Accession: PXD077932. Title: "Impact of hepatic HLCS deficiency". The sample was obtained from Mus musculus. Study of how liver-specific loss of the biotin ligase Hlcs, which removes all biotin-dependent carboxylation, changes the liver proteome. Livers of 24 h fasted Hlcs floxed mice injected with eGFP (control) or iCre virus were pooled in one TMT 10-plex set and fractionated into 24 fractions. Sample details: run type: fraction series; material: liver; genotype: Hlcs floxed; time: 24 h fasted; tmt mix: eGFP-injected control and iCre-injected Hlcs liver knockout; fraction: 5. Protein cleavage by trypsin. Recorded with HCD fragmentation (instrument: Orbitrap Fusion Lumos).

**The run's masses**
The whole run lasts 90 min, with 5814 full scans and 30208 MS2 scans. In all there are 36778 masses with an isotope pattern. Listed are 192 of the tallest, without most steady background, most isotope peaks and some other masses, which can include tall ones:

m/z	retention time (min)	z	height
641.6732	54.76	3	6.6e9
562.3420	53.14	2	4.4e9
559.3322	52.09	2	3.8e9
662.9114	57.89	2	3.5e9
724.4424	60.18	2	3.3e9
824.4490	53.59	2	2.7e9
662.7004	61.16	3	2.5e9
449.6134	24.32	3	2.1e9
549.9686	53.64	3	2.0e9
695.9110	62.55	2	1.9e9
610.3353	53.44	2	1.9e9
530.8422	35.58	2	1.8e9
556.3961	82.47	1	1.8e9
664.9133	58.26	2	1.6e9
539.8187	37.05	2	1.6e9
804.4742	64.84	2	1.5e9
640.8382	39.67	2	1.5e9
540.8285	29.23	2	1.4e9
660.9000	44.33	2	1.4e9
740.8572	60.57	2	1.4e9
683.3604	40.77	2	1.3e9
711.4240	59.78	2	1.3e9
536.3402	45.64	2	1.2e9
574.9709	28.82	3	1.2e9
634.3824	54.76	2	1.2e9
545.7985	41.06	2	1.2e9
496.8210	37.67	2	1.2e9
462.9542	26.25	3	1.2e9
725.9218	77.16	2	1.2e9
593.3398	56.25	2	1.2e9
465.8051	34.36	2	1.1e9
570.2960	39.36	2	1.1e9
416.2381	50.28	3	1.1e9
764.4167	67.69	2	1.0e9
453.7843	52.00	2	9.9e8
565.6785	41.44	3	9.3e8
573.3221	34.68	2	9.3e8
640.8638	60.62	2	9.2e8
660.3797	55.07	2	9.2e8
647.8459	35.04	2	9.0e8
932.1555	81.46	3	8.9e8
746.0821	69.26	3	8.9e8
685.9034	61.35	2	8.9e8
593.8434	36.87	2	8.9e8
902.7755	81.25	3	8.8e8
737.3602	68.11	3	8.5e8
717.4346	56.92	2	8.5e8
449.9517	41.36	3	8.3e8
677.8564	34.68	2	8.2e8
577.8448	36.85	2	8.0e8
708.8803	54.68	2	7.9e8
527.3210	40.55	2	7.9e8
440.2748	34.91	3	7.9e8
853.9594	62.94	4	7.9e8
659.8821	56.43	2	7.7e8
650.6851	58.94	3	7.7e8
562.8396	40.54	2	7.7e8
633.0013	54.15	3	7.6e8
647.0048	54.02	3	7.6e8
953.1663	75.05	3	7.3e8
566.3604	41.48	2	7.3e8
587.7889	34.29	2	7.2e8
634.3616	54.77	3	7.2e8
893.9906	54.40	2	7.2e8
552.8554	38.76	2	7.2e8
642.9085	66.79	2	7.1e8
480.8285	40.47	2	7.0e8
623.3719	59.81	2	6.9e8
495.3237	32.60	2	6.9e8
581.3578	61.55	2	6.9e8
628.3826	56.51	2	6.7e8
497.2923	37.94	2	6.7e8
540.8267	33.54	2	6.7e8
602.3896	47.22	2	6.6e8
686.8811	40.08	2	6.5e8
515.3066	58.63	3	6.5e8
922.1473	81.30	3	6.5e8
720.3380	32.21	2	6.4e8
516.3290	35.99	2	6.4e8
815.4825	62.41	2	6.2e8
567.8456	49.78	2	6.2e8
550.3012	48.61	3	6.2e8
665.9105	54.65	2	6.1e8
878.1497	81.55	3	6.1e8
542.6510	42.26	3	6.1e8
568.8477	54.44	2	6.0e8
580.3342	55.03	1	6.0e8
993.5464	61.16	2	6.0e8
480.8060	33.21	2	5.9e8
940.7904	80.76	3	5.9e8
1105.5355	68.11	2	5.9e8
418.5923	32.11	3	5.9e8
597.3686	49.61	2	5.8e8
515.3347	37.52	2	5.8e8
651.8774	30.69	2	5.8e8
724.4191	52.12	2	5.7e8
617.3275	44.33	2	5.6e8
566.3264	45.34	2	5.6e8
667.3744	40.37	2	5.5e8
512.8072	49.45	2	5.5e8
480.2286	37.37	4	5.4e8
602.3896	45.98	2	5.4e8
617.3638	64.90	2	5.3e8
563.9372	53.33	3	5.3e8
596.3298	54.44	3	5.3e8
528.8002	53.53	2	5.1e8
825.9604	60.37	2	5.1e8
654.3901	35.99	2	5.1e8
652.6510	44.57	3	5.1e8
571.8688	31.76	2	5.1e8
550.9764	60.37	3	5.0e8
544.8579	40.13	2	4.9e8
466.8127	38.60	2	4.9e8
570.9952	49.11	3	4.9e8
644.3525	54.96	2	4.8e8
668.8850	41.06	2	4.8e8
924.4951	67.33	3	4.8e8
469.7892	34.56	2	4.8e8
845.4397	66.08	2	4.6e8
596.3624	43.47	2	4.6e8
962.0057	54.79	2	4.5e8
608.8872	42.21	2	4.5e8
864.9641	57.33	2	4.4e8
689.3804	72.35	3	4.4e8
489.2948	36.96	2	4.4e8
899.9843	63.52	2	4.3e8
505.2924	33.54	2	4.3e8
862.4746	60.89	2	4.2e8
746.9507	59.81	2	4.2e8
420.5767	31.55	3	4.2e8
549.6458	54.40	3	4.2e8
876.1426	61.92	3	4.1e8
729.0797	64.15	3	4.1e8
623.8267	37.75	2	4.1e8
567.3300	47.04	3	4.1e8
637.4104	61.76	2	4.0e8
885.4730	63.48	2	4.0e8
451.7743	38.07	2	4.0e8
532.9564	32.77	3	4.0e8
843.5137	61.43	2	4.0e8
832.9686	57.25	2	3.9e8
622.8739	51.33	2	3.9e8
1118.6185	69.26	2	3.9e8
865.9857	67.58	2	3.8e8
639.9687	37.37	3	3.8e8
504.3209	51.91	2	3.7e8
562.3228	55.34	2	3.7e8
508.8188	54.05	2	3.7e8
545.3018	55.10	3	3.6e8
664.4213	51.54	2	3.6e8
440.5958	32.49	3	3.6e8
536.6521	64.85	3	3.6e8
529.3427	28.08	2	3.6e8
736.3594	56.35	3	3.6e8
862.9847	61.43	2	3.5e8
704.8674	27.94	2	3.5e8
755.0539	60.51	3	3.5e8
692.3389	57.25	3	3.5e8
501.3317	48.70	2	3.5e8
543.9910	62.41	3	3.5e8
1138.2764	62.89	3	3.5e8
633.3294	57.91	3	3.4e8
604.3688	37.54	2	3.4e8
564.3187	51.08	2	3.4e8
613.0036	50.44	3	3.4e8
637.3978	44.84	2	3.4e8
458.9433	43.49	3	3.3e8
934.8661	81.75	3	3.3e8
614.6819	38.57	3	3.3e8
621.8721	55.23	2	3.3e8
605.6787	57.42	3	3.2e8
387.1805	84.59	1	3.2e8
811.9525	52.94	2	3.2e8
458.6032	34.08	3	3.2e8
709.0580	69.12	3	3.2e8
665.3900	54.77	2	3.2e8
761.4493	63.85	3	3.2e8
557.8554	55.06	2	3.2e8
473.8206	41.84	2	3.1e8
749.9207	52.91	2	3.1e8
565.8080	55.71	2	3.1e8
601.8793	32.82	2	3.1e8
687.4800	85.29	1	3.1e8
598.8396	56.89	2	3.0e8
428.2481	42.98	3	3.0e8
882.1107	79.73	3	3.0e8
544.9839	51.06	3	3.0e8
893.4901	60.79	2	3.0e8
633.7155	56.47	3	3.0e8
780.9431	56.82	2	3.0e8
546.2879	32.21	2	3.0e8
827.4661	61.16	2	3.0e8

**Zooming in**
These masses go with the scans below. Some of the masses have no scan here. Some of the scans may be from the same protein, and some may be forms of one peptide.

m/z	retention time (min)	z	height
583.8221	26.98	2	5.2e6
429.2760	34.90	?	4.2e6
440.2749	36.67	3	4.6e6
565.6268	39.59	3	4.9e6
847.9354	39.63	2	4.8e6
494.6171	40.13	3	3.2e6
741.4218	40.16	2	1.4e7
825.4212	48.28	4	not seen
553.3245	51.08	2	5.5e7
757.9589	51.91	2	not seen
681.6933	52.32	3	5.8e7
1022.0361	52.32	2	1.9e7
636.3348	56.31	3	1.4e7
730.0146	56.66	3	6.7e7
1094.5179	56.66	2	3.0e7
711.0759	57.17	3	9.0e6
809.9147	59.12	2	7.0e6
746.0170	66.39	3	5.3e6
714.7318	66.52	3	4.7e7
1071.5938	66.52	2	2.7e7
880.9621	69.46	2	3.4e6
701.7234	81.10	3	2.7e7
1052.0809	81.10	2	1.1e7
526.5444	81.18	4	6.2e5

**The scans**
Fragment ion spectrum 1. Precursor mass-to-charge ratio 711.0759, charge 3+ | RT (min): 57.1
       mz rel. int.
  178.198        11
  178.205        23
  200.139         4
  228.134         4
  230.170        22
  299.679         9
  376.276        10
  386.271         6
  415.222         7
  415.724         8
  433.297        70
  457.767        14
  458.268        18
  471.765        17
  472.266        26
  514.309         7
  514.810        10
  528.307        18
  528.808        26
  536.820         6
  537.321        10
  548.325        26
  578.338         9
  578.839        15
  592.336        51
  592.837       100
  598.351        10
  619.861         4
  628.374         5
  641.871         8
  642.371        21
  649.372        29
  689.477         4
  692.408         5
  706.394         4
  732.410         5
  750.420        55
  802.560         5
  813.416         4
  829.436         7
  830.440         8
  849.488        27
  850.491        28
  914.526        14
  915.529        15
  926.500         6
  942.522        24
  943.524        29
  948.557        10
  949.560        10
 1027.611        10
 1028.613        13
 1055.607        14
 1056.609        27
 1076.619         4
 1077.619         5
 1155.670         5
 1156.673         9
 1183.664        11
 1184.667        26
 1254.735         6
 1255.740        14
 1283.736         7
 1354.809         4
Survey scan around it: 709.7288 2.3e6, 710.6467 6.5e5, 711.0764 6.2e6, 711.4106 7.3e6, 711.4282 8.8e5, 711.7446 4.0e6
Peak identities: 200.14 internal QV-CO; 228.13 internal QV; 230.17 intact tag; 299.68 b3++; 376.28 y1; 386.27 b1; 415.22 b6++; 433.30 y2; 471.77 b7++; 528.31 b8++; 548.33 y3; 592.34 b9++; 598.35 b3; 641.87 b10++; 649.37 y4; 732.41 y5-H2O; 750.42 y5; 829.44 b6; 830.44 b6 isotope; 849.49 y6; 850.49 y6 isotope; 914.53 a7; 915.53 a7 isotope; 942.52 b7; 943.52 b7 isotope; 948.56 y7; 949.56 y7 isotope; 1027.61 a8; 1028.61 a8 isotope; 1055.61 b8; 1076.62 y8; 1155.67 a9; 1183.66 b9
Proposed sequence: (+229.16)-RPN(+0.98)SGSLIQVVTTDGK(+229.16), 98%
Source protein: Dihydropteridine reductase (Qdpr, Q8BVI4)

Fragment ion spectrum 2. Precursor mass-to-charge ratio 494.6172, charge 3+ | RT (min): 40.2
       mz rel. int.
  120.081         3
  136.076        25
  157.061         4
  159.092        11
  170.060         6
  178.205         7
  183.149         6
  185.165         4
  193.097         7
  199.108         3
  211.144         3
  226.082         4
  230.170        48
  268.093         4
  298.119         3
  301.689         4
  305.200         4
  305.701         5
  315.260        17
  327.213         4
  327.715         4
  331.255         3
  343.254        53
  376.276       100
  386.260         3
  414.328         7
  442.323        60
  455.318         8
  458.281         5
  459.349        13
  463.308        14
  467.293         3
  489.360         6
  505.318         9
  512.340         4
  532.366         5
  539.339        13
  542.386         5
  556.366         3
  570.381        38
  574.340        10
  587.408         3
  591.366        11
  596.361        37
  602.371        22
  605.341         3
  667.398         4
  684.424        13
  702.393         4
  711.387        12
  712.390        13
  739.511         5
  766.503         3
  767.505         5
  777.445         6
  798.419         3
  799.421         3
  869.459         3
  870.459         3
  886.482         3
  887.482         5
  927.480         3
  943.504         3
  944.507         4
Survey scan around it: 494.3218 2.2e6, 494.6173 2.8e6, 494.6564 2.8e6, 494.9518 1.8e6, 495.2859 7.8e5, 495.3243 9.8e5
Peak identities: 136.08 Imm-Y; 230.17 intact tag; 315.26 a1; 343.25 b1; 376.28 y1; 414.33 a2; 442.32 b2; 539.34 y2; 542.39 a3; 570.38 b3; 596.36 y3; 667.40 b4-NH3; 684.42 b4; 711.39 y4; 798.42 y5; 799.42 y5 isotope; 869.46 b6-NH3; 870.46 b6-NH3 isotope; 886.48 b6; 943.50 b7
Proposed sequence: (+229.16)-IVQNSN(+0.98)GYK(+229.16), 99%
Source protein: UDP-glucose 6-dehydrogenase (Ugdh, O70475)

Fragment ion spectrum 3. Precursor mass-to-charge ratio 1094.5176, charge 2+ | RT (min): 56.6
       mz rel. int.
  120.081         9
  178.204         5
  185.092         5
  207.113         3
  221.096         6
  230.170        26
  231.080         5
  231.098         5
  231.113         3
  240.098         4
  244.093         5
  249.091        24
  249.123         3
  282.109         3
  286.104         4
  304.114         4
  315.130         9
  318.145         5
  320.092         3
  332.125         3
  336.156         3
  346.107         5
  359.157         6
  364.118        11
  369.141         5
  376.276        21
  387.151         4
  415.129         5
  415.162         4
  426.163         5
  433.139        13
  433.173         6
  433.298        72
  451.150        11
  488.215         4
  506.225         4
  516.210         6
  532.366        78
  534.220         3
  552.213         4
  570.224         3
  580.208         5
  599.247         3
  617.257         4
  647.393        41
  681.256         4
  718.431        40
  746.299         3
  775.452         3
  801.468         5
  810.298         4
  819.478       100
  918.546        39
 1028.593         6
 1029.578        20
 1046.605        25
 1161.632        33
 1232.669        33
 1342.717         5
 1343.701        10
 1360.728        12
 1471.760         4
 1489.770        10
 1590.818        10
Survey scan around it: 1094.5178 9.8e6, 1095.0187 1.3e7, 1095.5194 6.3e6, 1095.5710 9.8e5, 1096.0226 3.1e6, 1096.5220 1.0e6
Peak identities: 120.08 Imm-F; 185.09 b2-CH4SO; 221.10 a2; 230.17 intact tag; 231.08 b2-H2O; 231.10 internal TE; 231.11 internal FT-H2O; 244.09 internal DQ; 249.09 b2; 249.12 internal FT; 286.10 internal TDS-H2O; 304.11 internal TDS; 315.13 internal QAD; 318.15 internal SFT-H2O; 336.16 internal SFT; 346.11 b3-H2O; 359.16 internal TEQ; 364.12 b3; 376.28 y1; 387.15 b4-CH4SO; 433.14 b4-H2O; 433.30 y2; 451.15 b4; 506.23 internal FTEQ; 532.37 y3; 534.22 b5-CH4SO; 580.21 b5-H2O; 647.39 y4; 681.26 b6-H2O; 718.43 y5; 801.47 y6-H2O; 810.30 b7-H2O; 819.48 y6; 918.55 y7; 1028.59 y8-H2O; 1029.58 y8-NH3; 1046.61 y8; 1161.63 y9; 1232.67 y10; 1342.72 y11-H2O; 1343.70 y11-NH3; 1360.73 y11; 1471.76 y12-H2O; 1489.77 y12; 1590.82 y13
Proposed sequence: M(+15.99)TDSFTEQADQVTADVGK(+229.16), 99%
Source protein: Dihydropteridine reductase (Qdpr, Q8BVI4)

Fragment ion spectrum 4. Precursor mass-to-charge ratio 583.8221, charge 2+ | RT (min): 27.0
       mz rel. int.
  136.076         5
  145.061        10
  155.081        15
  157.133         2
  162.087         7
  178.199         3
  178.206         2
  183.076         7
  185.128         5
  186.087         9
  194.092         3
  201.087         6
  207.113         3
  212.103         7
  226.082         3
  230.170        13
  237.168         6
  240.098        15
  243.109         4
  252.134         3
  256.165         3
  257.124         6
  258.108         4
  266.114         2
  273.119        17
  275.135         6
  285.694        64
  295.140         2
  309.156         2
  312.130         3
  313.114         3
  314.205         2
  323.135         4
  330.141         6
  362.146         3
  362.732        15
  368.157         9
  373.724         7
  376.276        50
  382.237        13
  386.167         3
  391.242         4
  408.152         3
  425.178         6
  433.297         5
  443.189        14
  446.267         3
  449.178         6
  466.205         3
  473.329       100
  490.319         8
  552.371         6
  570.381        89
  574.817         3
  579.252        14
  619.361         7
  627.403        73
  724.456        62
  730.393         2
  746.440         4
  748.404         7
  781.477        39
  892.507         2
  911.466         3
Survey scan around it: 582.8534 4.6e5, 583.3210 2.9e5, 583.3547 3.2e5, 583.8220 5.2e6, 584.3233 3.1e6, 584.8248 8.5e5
Peak identities: 145.06 internal SG; 155.08 internal GP; 183.08 b2-H2O; 186.09 internal GQ; 201.09 b2; 212.10 internal GPG; 230.17 intact tag; 240.10 b3-H2O; 243.11 internal GQG; 252.13 internal PGP; 258.11 b3; 273.12 internal SGQ; 309.16 internal GPGP; 330.14 internal SGQG; 362.73 y5++; 368.16 b4-H2O; 376.28 y1; 386.17 b4; 391.24 y6++; 425.18 b5-H2O; 443.19 b5; 473.33 y2; 552.37 y3-H2O; 570.38 y3; 574.82 precursor-H2O++; 579.25 b7-H2O; 627.40 y4; 724.46 y5; 781.48 y6; 892.51 y7-NH3
Proposed sequence: (+42.01)-ASGQGPGPPK(+229.16), 99%
Source protein: Bcl-2 homologous antagonist/killer (Bak1, O08734)

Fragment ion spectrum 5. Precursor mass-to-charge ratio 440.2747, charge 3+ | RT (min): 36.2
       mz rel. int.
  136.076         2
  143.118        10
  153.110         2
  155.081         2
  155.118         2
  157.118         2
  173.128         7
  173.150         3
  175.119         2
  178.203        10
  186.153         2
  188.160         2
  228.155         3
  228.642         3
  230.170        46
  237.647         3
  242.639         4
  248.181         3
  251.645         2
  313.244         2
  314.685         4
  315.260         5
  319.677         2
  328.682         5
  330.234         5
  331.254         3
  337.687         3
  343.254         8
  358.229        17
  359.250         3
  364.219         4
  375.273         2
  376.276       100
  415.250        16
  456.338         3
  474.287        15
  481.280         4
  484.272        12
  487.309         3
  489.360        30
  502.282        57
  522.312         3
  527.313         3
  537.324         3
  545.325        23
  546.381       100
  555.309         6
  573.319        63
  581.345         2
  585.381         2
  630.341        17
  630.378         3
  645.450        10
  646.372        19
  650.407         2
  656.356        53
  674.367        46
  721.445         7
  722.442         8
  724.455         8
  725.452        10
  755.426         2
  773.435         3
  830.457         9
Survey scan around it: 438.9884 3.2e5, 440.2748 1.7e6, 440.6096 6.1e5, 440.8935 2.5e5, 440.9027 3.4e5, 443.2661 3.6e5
Peak identities: 230.17 intact tag; 330.23 a1; 358.23 b1; 359.25 y1-NH3; 376.28 y1; 415.25 b2; 474.29 a3; 484.27 b3-H2O; 489.36 y2; 502.28 b3; 545.33 a4; 546.38 y3; 555.31 b4-H2O; 573.32 b4; 645.45 y4; 646.37 a5; 656.36 b5-H2O; 674.37 b5; 755.43 b6-H2O; 773.44 b6; 830.46 b7
Proposed sequence: (+229.16)-QGSATVGLK(+229.16), 99%
Source protein: Proteasome subunit alpha type-1 (Psma1, Q9R1P4)

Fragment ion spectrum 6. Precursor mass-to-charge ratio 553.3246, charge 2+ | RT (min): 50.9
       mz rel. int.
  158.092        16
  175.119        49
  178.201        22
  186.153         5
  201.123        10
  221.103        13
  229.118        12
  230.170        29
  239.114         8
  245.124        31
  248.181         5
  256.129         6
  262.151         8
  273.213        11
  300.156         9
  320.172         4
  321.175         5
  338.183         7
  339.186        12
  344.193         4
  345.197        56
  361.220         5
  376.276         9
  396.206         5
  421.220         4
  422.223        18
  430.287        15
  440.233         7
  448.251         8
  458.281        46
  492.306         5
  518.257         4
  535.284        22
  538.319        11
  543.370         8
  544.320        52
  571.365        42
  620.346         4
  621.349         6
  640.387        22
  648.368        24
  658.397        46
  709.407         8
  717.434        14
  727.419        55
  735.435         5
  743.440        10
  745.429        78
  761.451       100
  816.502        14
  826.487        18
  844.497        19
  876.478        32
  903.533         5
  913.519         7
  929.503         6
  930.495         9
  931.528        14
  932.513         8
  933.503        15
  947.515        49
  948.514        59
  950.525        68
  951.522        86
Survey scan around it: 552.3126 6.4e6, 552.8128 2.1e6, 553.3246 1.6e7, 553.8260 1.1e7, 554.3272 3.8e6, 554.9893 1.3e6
Peak identities: 158.09 y1-NH3; 175.12 y1; 201.12 internal LS; 230.17 intact tag; 245.12 y2-NH3; 262.15 y2; 344.19 y3-NH3; 345.20 b1; 361.22 y3; 430.29 a2; 448.25 y4; 458.28 b2; 518.26 y5-NH3; 535.28 y5; 543.37 a3; 544.32 precursor-H2O++; 571.37 b3; 640.39 b4-H2O; 648.37 y6; 658.40 b4; 717.43 a5; 727.42 b5-H2O; 743.44 y7-H2O; 745.43 b5; 761.45 y7; 816.50 a6; 826.49 b6-H2O; 844.50 b6; 903.53 a7; 913.52 b7-H2O; 931.53 b7
Proposed sequence: (+229.16)-DLLSSVSR, 99%
Source protein: Annexin A7 (Anxa7, Q07076)

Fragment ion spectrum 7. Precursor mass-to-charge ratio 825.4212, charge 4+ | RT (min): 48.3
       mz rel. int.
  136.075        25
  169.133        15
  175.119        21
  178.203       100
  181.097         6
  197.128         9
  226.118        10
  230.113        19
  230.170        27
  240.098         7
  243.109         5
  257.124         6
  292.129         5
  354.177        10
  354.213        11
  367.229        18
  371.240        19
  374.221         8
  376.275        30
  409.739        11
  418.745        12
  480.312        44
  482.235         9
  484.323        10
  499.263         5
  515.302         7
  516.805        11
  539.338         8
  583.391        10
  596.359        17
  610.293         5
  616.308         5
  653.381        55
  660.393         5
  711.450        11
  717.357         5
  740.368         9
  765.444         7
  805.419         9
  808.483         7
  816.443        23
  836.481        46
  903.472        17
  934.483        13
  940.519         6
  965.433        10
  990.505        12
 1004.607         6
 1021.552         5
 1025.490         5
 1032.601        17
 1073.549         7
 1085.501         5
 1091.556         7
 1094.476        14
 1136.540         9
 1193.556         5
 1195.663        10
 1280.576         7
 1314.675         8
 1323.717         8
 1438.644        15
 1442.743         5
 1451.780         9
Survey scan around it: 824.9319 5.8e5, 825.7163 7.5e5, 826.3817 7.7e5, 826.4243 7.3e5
Peak identities: 136.08 Imm-Y; 169.13 internal PV-CO; 197.13 internal PV; 226.12 internal QP; 230.17 intact tag; 257.12 internal QQ; 292.13 internal YQ; 354.18 internal QQP; 367.23 b1; 374.22 b5-H2O++; 376.28 y1; 409.74 b6-H2O++; 418.75 b6++; 480.31 b2; 482.24 internal QQPQ; 516.81 b8++; 539.34 y2; 596.36 y3; 610.29 internal PQQQQ; 616.31 internal PVYQQ; 653.38 y4; 765.44 b5; 808.48 a6; 816.44 y5; 836.48 b6; 903.47 y6; 990.51 y7; 1004.61 a8; 1032.60 b8; 1073.55 y8-H2O; 1091.56 y8; 1195.66 b9; 1323.72 b10; 1451.78 b11
Proposed sequence: (+229.16)-HIPTSAPVYQQPQQQQM(+15.99)TSSYGGYK(+229.16), 95%
Source protein: LIM and SH3 domain protein 1 (Lasp1, Q61792)

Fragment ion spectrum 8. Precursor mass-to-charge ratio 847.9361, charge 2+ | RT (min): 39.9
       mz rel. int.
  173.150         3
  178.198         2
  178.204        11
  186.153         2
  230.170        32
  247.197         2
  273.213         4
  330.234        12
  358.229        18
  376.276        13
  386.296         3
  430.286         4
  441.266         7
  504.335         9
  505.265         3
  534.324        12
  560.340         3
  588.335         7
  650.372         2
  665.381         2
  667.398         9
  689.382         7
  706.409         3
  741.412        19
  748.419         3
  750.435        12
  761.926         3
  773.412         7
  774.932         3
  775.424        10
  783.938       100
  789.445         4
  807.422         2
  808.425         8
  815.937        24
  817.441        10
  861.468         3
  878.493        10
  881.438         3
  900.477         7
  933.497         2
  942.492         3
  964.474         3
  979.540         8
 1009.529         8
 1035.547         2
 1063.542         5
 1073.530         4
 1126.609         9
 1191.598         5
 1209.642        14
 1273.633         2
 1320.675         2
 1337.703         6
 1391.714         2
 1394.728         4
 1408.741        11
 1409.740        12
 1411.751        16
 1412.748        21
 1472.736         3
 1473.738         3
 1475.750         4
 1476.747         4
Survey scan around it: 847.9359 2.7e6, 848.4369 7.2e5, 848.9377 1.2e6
Peak identities: 230.17 intact tag; 330.23 a1; 358.23 b1; 376.28 y1; 441.27 b2-CH4SO; 504.34 y2; 505.27 b2; 588.34 b3-CH4SO; 650.37 y3-NH3; 667.40 y3; 689.38 b4-CH4SO; 750.44 y4-CH4SO; 815.94 precursor-CH4SO++; 817.44 b5-CH4SO; 878.49 y5-CH4SO; 881.44 b5; 942.49 y5; 964.47 b6-CH4SO; 979.54 y6-CH4SO; 1126.61 y7-CH4SO
Proposed sequence: (+229.16)-QM(+15.99)FTQM(+15.99)YQK(+229.16), 90%
Source protein: Annexin A7 (Anxa7, Q07076)

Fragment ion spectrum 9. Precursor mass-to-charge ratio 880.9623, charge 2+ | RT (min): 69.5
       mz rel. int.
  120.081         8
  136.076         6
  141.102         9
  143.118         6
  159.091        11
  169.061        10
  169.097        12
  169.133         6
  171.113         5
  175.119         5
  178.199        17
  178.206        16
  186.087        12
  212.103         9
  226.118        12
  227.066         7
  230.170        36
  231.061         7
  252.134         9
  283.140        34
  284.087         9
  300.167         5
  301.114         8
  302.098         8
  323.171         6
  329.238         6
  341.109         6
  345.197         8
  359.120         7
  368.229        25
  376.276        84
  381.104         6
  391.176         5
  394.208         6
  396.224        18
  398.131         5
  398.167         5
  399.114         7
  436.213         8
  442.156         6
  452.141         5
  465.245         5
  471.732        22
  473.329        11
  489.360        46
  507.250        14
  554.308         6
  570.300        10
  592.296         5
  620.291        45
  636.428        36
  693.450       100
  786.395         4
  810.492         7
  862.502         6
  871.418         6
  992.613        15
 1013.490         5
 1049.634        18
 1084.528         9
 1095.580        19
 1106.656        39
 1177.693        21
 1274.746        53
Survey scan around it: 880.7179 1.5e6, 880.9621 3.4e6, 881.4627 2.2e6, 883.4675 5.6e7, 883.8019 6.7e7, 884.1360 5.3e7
Peak identities: 120.08 Imm-F; 141.10 internal AP-CO; 143.12 internal GI-CO; 159.09 Imm-W; 169.06 b2-NH3; 169.10 internal AP; 171.11 internal GI; 186.09 b2; 226.12 internal PAG; 230.17 intact tag; 231.06 internal DD; 283.14 internal PAGG; 284.09 b3-NH3; 301.11 b3; 302.10 internal DDA; 359.12 internal QDD; 376.28 y1; 391.18 internal WGF; 396.22 internal PAGGI; 398.13 b4-H2O; 399.11 b4-NH3; 489.36 y2; 636.43 y3; 693.45 y4; 862.50 y5-NH3; 992.61 y6; 1049.63 y7; 1106.66 y8; 1177.69 y9; 1274.75 y10
Proposed sequence: GQDDAPAGGIWGFIK(+229.16), 99%
Source protein: Protein PRRC1 (Prrc1, Q3UPH1)

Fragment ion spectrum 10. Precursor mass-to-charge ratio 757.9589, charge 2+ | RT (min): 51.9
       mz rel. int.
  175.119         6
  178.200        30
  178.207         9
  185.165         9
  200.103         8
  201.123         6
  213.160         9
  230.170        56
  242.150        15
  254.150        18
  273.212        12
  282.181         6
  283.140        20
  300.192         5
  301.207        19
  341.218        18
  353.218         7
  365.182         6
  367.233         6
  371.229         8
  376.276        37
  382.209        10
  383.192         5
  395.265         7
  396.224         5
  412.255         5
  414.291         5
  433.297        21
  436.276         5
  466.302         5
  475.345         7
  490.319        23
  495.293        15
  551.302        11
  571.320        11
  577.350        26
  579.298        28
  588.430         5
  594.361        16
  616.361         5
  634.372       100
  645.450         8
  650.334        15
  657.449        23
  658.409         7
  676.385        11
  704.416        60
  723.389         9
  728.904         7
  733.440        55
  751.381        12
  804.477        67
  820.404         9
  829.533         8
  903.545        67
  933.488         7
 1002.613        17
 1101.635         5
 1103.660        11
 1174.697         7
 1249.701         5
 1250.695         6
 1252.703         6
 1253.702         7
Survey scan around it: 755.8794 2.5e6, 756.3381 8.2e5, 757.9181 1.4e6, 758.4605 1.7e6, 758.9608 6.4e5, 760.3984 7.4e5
Peak identities: nothing assigned
Proposed sequence: unassigned

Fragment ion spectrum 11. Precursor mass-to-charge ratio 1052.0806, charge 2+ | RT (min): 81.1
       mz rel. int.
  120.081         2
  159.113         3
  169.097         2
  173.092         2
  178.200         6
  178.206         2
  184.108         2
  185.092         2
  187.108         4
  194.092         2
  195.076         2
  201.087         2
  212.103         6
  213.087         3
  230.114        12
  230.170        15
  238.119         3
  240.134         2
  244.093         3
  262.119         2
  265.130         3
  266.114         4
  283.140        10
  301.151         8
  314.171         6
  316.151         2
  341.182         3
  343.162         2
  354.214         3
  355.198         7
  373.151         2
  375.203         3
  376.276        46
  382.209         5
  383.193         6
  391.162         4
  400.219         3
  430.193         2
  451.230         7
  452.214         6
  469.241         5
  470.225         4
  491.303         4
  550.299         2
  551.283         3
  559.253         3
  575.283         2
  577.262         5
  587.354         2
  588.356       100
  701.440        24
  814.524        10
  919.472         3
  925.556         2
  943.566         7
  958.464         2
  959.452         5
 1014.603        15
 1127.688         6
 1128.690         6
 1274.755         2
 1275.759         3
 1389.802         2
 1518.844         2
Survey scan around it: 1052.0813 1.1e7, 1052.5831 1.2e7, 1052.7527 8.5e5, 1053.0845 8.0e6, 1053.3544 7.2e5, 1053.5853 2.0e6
Peak identities: 120.08 Imm-F; 159.11 internal VS-CO; 169.10 internal VS-H2O; 173.09 internal TA; 187.11 internal VS; 201.09 internal AE; 212.10 b2-H2O; 213.09 b2-NH3; 230.11 b2; 230.17 intact tag; 244.09 internal EN; 262.12 internal NF; 283.14 b3-H2O; 301.15 b3; 314.17 internal IAE; 316.15 internal SVE; 343.16 internal VEN; 373.15 internal ENF-H2O; 375.20 internal NFI; 376.28 y1; 382.21 b4-H2O; 383.19 b4-NH3; 391.16 internal ENF; 400.22 b4; 430.19 internal SVEN; 469.24 b5-H2O; 470.23 b5-NH3; 491.30 y2; 588.36 y3; 701.44 y4; 814.52 y5; 925.56 y6-H2O; 943.57 y6; 958.46 b9-H2O; 959.45 b9-NH3; 1014.60 y7; 1127.69 y8; 1128.69 y8 isotope; 1274.76 y9; 1275.76 y9 isotope
Proposed sequence: QTAVSVENFIAELLPDK(+229.16), 99%
Source protein: Protein PRRC1 (Prrc1, Q3UPH1)

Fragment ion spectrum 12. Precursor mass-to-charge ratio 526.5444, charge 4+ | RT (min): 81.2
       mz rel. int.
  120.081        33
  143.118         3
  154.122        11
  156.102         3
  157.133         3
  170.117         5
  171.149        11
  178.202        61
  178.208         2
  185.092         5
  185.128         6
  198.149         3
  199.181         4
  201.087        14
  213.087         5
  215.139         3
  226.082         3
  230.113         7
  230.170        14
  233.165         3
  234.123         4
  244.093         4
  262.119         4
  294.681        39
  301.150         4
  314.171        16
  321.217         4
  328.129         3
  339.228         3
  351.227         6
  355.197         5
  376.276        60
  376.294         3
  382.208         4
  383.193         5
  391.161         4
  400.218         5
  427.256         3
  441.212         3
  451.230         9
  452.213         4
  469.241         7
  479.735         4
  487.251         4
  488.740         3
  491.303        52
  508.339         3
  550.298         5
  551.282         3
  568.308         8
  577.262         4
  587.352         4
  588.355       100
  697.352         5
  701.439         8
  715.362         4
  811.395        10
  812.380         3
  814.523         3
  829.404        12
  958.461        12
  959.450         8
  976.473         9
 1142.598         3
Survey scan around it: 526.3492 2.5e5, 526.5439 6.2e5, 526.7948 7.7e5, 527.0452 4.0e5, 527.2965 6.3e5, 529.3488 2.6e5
The same neutral mass as scan 11, in a different charge state and at about the same time. Recurring here: that scan's b2, b3, b4, y1, y2, y3, y4 and y5.
Peak identities: 120.08 Imm-F; 157.13 internal IA-CO; 185.13 internal IA; 201.09 internal AE; 213.09 b2-NH3; 226.08 internal EN-H2O; 230.11 b2; 230.17 intact tag; 234.12 internal NF-CO; 244.09 internal EN; 262.12 internal NF; 294.68 y3++; 301.15 b3; 314.17 internal IAE; 351.23 y4++; 376.28 y1; 382.21 b4-H2O; 383.19 b4-NH3; 391.16 internal ENF; 400.22 b4; 427.26 internal IAEL; 469.24 b5-H2O; 487.25 b5; 491.30 y2; 568.31 b6-H2O; 588.36 y3; 697.35 b7-H2O; 701.44 y4; 715.36 b7; 811.40 b8-H2O; 812.38 b8-NH3; 814.52 y5; 829.40 b8; 958.46 b9-H2O; 959.45 b9-NH3; 976.47 b9
Proposed sequence: QTAVSVENFIAELLPDK(+229.16), 99%
Source protein: Protein PRRC1 (Prrc1, Q3UPH1)

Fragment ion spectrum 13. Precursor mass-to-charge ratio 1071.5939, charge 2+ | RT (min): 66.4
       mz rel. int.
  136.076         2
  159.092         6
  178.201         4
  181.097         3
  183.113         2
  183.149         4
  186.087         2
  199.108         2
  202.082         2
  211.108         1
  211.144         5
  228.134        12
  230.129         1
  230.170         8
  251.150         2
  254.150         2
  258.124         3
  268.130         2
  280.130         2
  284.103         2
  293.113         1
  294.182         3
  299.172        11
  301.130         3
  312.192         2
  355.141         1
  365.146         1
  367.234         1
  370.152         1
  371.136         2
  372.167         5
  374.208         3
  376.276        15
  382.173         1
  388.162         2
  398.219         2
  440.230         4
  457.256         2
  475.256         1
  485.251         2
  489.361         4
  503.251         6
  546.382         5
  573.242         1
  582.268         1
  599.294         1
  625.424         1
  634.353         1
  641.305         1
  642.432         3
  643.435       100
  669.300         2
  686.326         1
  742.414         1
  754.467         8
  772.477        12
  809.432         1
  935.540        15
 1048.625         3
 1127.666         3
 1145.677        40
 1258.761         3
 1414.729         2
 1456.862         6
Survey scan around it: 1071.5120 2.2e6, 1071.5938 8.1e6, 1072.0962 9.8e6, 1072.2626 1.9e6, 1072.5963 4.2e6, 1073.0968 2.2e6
Peak identities: 136.08 Imm-Y; 159.09 Imm-W; 181.10 internal PT-H2O; 183.15 internal LP-CO; 186.09 internal NA; 199.11 internal PT; 202.08 internal NS; 211.11 b2-NH3; 211.14 internal LP; 228.13 b2; 230.13 internal AW-CO; 230.17 intact tag; 258.12 internal AW; 293.11 internal YE; 294.18 internal PTL-H2O; 299.17 b3; 301.13 internal WN; 312.19 internal PTL; 370.15 internal WNS-H2O; 372.17 internal NAW; 374.21 internal PIY; 376.28 y1; 388.16 internal WNS; 457.26 a4; 485.25 b4; 489.36 y2; 503.25 internal PIYE; 546.38 y3; 582.27 b5-NH3; 599.29 b5; 625.42 y4-H2O; 643.44 y4; 669.30 b6-NH3; 686.33 b6; 754.47 y5-H2O; 772.48 y5; 935.54 y6; 1048.63 y7; 1127.67 y8-H2O; 1145.68 y8; 1258.76 y9; 1456.86 y11
Proposed sequence: INAWNSPTLPIYEPGLK(+229.16), 99%
Source protein: UDP-glucose 6-dehydrogenase (Ugdh, O70475)

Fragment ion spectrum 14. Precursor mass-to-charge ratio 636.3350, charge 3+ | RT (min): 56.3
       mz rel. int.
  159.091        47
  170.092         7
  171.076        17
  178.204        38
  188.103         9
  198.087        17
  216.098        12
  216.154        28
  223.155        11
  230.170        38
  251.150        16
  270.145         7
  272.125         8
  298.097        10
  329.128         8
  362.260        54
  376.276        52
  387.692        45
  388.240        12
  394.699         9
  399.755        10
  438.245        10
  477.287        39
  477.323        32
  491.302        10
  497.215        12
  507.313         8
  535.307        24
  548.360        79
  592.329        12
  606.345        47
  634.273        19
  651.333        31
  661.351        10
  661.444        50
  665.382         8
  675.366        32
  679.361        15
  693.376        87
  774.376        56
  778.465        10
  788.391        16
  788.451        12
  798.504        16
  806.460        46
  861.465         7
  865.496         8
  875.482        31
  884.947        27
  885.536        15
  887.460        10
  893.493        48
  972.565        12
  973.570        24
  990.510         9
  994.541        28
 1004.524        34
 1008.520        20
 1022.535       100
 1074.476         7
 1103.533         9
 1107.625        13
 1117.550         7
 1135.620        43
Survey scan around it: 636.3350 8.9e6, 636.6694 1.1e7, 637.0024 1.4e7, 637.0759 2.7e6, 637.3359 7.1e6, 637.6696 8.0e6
Peak identities: 159.09 Imm-W; 188.10 a2; 198.09 b2-H2O; 216.10 b2; 230.17 intact tag; 329.13 b3-H2O; 376.28 y1; 399.76 y5++; 477.32 y2; 548.36 y3; 661.44 y4; 798.50 y5; 885.54 y6; 972.57 y7
Proposed sequence: QSMWTSTISSHLATK(+229.16), 99%
Source protein: Dihydropteridine reductase (Qdpr, Q8BVI4)

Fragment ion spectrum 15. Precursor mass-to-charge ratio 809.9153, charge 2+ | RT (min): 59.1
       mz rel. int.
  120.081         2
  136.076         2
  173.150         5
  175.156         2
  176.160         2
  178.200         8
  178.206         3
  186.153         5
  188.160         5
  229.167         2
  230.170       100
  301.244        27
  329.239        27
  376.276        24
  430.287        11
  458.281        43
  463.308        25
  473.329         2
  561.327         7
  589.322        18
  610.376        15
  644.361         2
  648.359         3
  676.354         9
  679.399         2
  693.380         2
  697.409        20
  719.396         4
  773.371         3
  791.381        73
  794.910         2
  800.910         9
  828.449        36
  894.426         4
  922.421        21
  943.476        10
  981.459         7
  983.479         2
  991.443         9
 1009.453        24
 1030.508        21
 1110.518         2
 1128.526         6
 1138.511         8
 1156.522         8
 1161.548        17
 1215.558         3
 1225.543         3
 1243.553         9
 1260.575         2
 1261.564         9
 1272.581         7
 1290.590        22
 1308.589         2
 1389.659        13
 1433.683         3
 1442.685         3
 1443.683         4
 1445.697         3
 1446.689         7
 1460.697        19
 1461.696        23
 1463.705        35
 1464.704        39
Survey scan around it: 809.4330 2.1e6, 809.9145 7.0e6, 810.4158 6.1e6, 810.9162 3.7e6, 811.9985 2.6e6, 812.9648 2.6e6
Peak identities: 120.08 Imm-F; 230.17 intact tag; 301.24 a1; 329.24 b1; 376.28 y1; 430.29 a2; 458.28 b2; 463.31 y2; 561.33 a3; 589.32 b3; 610.38 y3; 648.36 a4; 676.35 b4; 679.40 y4-H2O; 697.41 y4; 773.37 b5-H2O; 791.38 b5; 800.91 precursor-H2O++; 828.45 y5; 894.43 a6; 922.42 b6; 943.48 y6; 981.46 a7; 991.44 b7-H2O; 1009.45 b7; 1030.51 y7; 1128.53 a8; 1138.51 b8-H2O; 1156.52 b8; 1161.55 y8; 1215.56 a9; 1225.54 b9-H2O; 1243.55 b9; 1272.58 y9-H2O; 1290.59 y9
Proposed sequence: (+229.16)-VEMSDMSFSK(+229.16), 99%
Source protein: Beta-2-microglobulin (B2m, P01887)

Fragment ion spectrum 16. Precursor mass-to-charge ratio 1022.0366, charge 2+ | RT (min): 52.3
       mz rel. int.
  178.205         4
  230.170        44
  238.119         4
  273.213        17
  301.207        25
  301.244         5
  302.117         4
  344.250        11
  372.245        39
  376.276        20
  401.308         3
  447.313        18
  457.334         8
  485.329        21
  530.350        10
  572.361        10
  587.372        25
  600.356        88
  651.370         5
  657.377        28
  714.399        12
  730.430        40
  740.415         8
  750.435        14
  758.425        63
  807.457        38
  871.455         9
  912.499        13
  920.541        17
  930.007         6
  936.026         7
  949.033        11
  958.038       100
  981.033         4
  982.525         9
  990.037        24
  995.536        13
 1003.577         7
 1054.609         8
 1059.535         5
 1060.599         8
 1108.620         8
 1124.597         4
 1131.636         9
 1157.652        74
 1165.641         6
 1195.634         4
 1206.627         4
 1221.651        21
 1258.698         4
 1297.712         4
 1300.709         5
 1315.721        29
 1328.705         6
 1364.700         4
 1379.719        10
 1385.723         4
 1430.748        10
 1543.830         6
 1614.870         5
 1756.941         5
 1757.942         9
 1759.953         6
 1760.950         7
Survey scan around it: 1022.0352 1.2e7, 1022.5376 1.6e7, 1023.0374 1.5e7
Peak identities: 230.17 intact tag; 273.21 a1; 301.21 b1; 302.12 internal PGM(+15.99); 344.25 a2; 372.25 b2; 376.28 y1; 447.31 y2; 457.33 a3; 485.33 b3; 530.35 y3-CH4SO; 572.36 a4; 587.37 y4-CH4SO; 600.36 b4; 651.37 y4; 657.38 b5; 730.43 a6; 740.42 b6-H2O; 750.44 y5-CH4SO; 758.43 b6; 807.46 y6-CH4SO; 871.46 y6; 912.50 b8; 920.54 y7-CH4SO; 990.04 precursor-CH4SO++; 995.54 b9-CH4SO; 1059.54 b9; 1108.62 b10-CH4SO; 1124.60 y9-CH4SO; 1165.64 b11-CH4SO; 1221.65 y10-CH4SO; 1328.71 b12-CH4SO; 1379.72 y12-CH4SO; 1385.72 b13-CH4SO
Proposed sequence: (+229.16)-AALDGTPGM(+15.99)IGYGM(+15.99)AK(+229.16), 99%
Source protein: Dihydropteridine reductase (Qdpr, Q8BVI4)

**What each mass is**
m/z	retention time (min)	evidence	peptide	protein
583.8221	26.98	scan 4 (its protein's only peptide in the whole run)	(+42.01)-ASGQGPGPPK(+229.16)	Bak1 (rests on one peptide)
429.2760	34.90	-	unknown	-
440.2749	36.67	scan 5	(+229.16)-QGSATVGLK(+229.16)	Psma1
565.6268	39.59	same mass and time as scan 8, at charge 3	(+229.16)-QM(+15.99)FTQM(+15.99)YQK(+229.16)	Anxa7
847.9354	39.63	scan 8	(+229.16)-QM(+15.99)FTQM(+15.99)YQK(+229.16)	Anxa7
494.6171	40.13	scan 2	(+229.16)-IVQNSN(+0.98)GYK(+229.16)	Ugdh
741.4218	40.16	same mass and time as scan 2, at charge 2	(+229.16)-IVQNSN(+0.98)GYK(+229.16)	Ugdh
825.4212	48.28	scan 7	(+229.16)-HIPTSAPVYQQPQQQQM(+15.99)TSSYGGYK(+229.16)	Lasp1
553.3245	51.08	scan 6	(+229.16)-DLLSSVSR	Anxa7
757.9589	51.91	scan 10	unknown	-
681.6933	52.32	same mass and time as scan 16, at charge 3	(+229.16)-AALDGTPGM(+15.99)IGYGM(+15.99)AK(+229.16)	Qdpr
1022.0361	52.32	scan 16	(+229.16)-AALDGTPGM(+15.99)IGYGM(+15.99)AK(+229.16)	Qdpr
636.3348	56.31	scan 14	QSMWTSTISSHLATK(+229.16)	Qdpr
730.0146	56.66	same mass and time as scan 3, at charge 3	M(+15.99)TDSFTEQADQVTADVGK(+229.16)	Qdpr
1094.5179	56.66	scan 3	M(+15.99)TDSFTEQADQVTADVGK(+229.16)	Qdpr
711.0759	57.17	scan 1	(+229.16)-RPN(+0.98)SGSLIQVVTTDGK(+229.16)	Qdpr
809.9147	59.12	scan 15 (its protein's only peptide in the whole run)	(+229.16)-VEMSDMSFSK(+229.16)	B2m (rests on one peptide)
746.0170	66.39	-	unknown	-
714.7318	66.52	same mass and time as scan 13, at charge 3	INAWNSPTLPIYEPGLK(+229.16)	Ugdh
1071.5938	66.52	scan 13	INAWNSPTLPIYEPGLK(+229.16)	Ugdh
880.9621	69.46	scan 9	GQDDAPAGGIWGFIK(+229.16)	Prrc1
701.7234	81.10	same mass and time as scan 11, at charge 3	QTAVSVENFIAELLPDK(+229.16)	Prrc1
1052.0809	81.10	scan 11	QTAVSVENFIAELLPDK(+229.16)	Prrc1
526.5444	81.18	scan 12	QTAVSVENFIAELLPDK(+229.16)	Prrc1

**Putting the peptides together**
- Scans 1, 3, 14 and 16: 4 peptides of Dihydropteridine reductase (Qdpr, Q8BVI4). These scans cover residues 53-70, 107-121, 136-151 and 218-233 of its 241 residues.
- Scans 2 and 13: 2 peptides of UDP-glucose 6-dehydrogenase (Ugdh, O70475). These scans cover residues 42-58 and 116-124 of its 493 residues.
- Scans 6 and 8: 2 peptides of Annexin A7 (Anxa7, Q07076). These scans cover residues 365-372 and 431-439 of its 463 residues.
- Scans 9, 11 and 12: 2 peptides of Protein PRRC1 (Prrc1, Q3UPH1). These scans cover residues 202-216 and 324-340 of its 443 residues.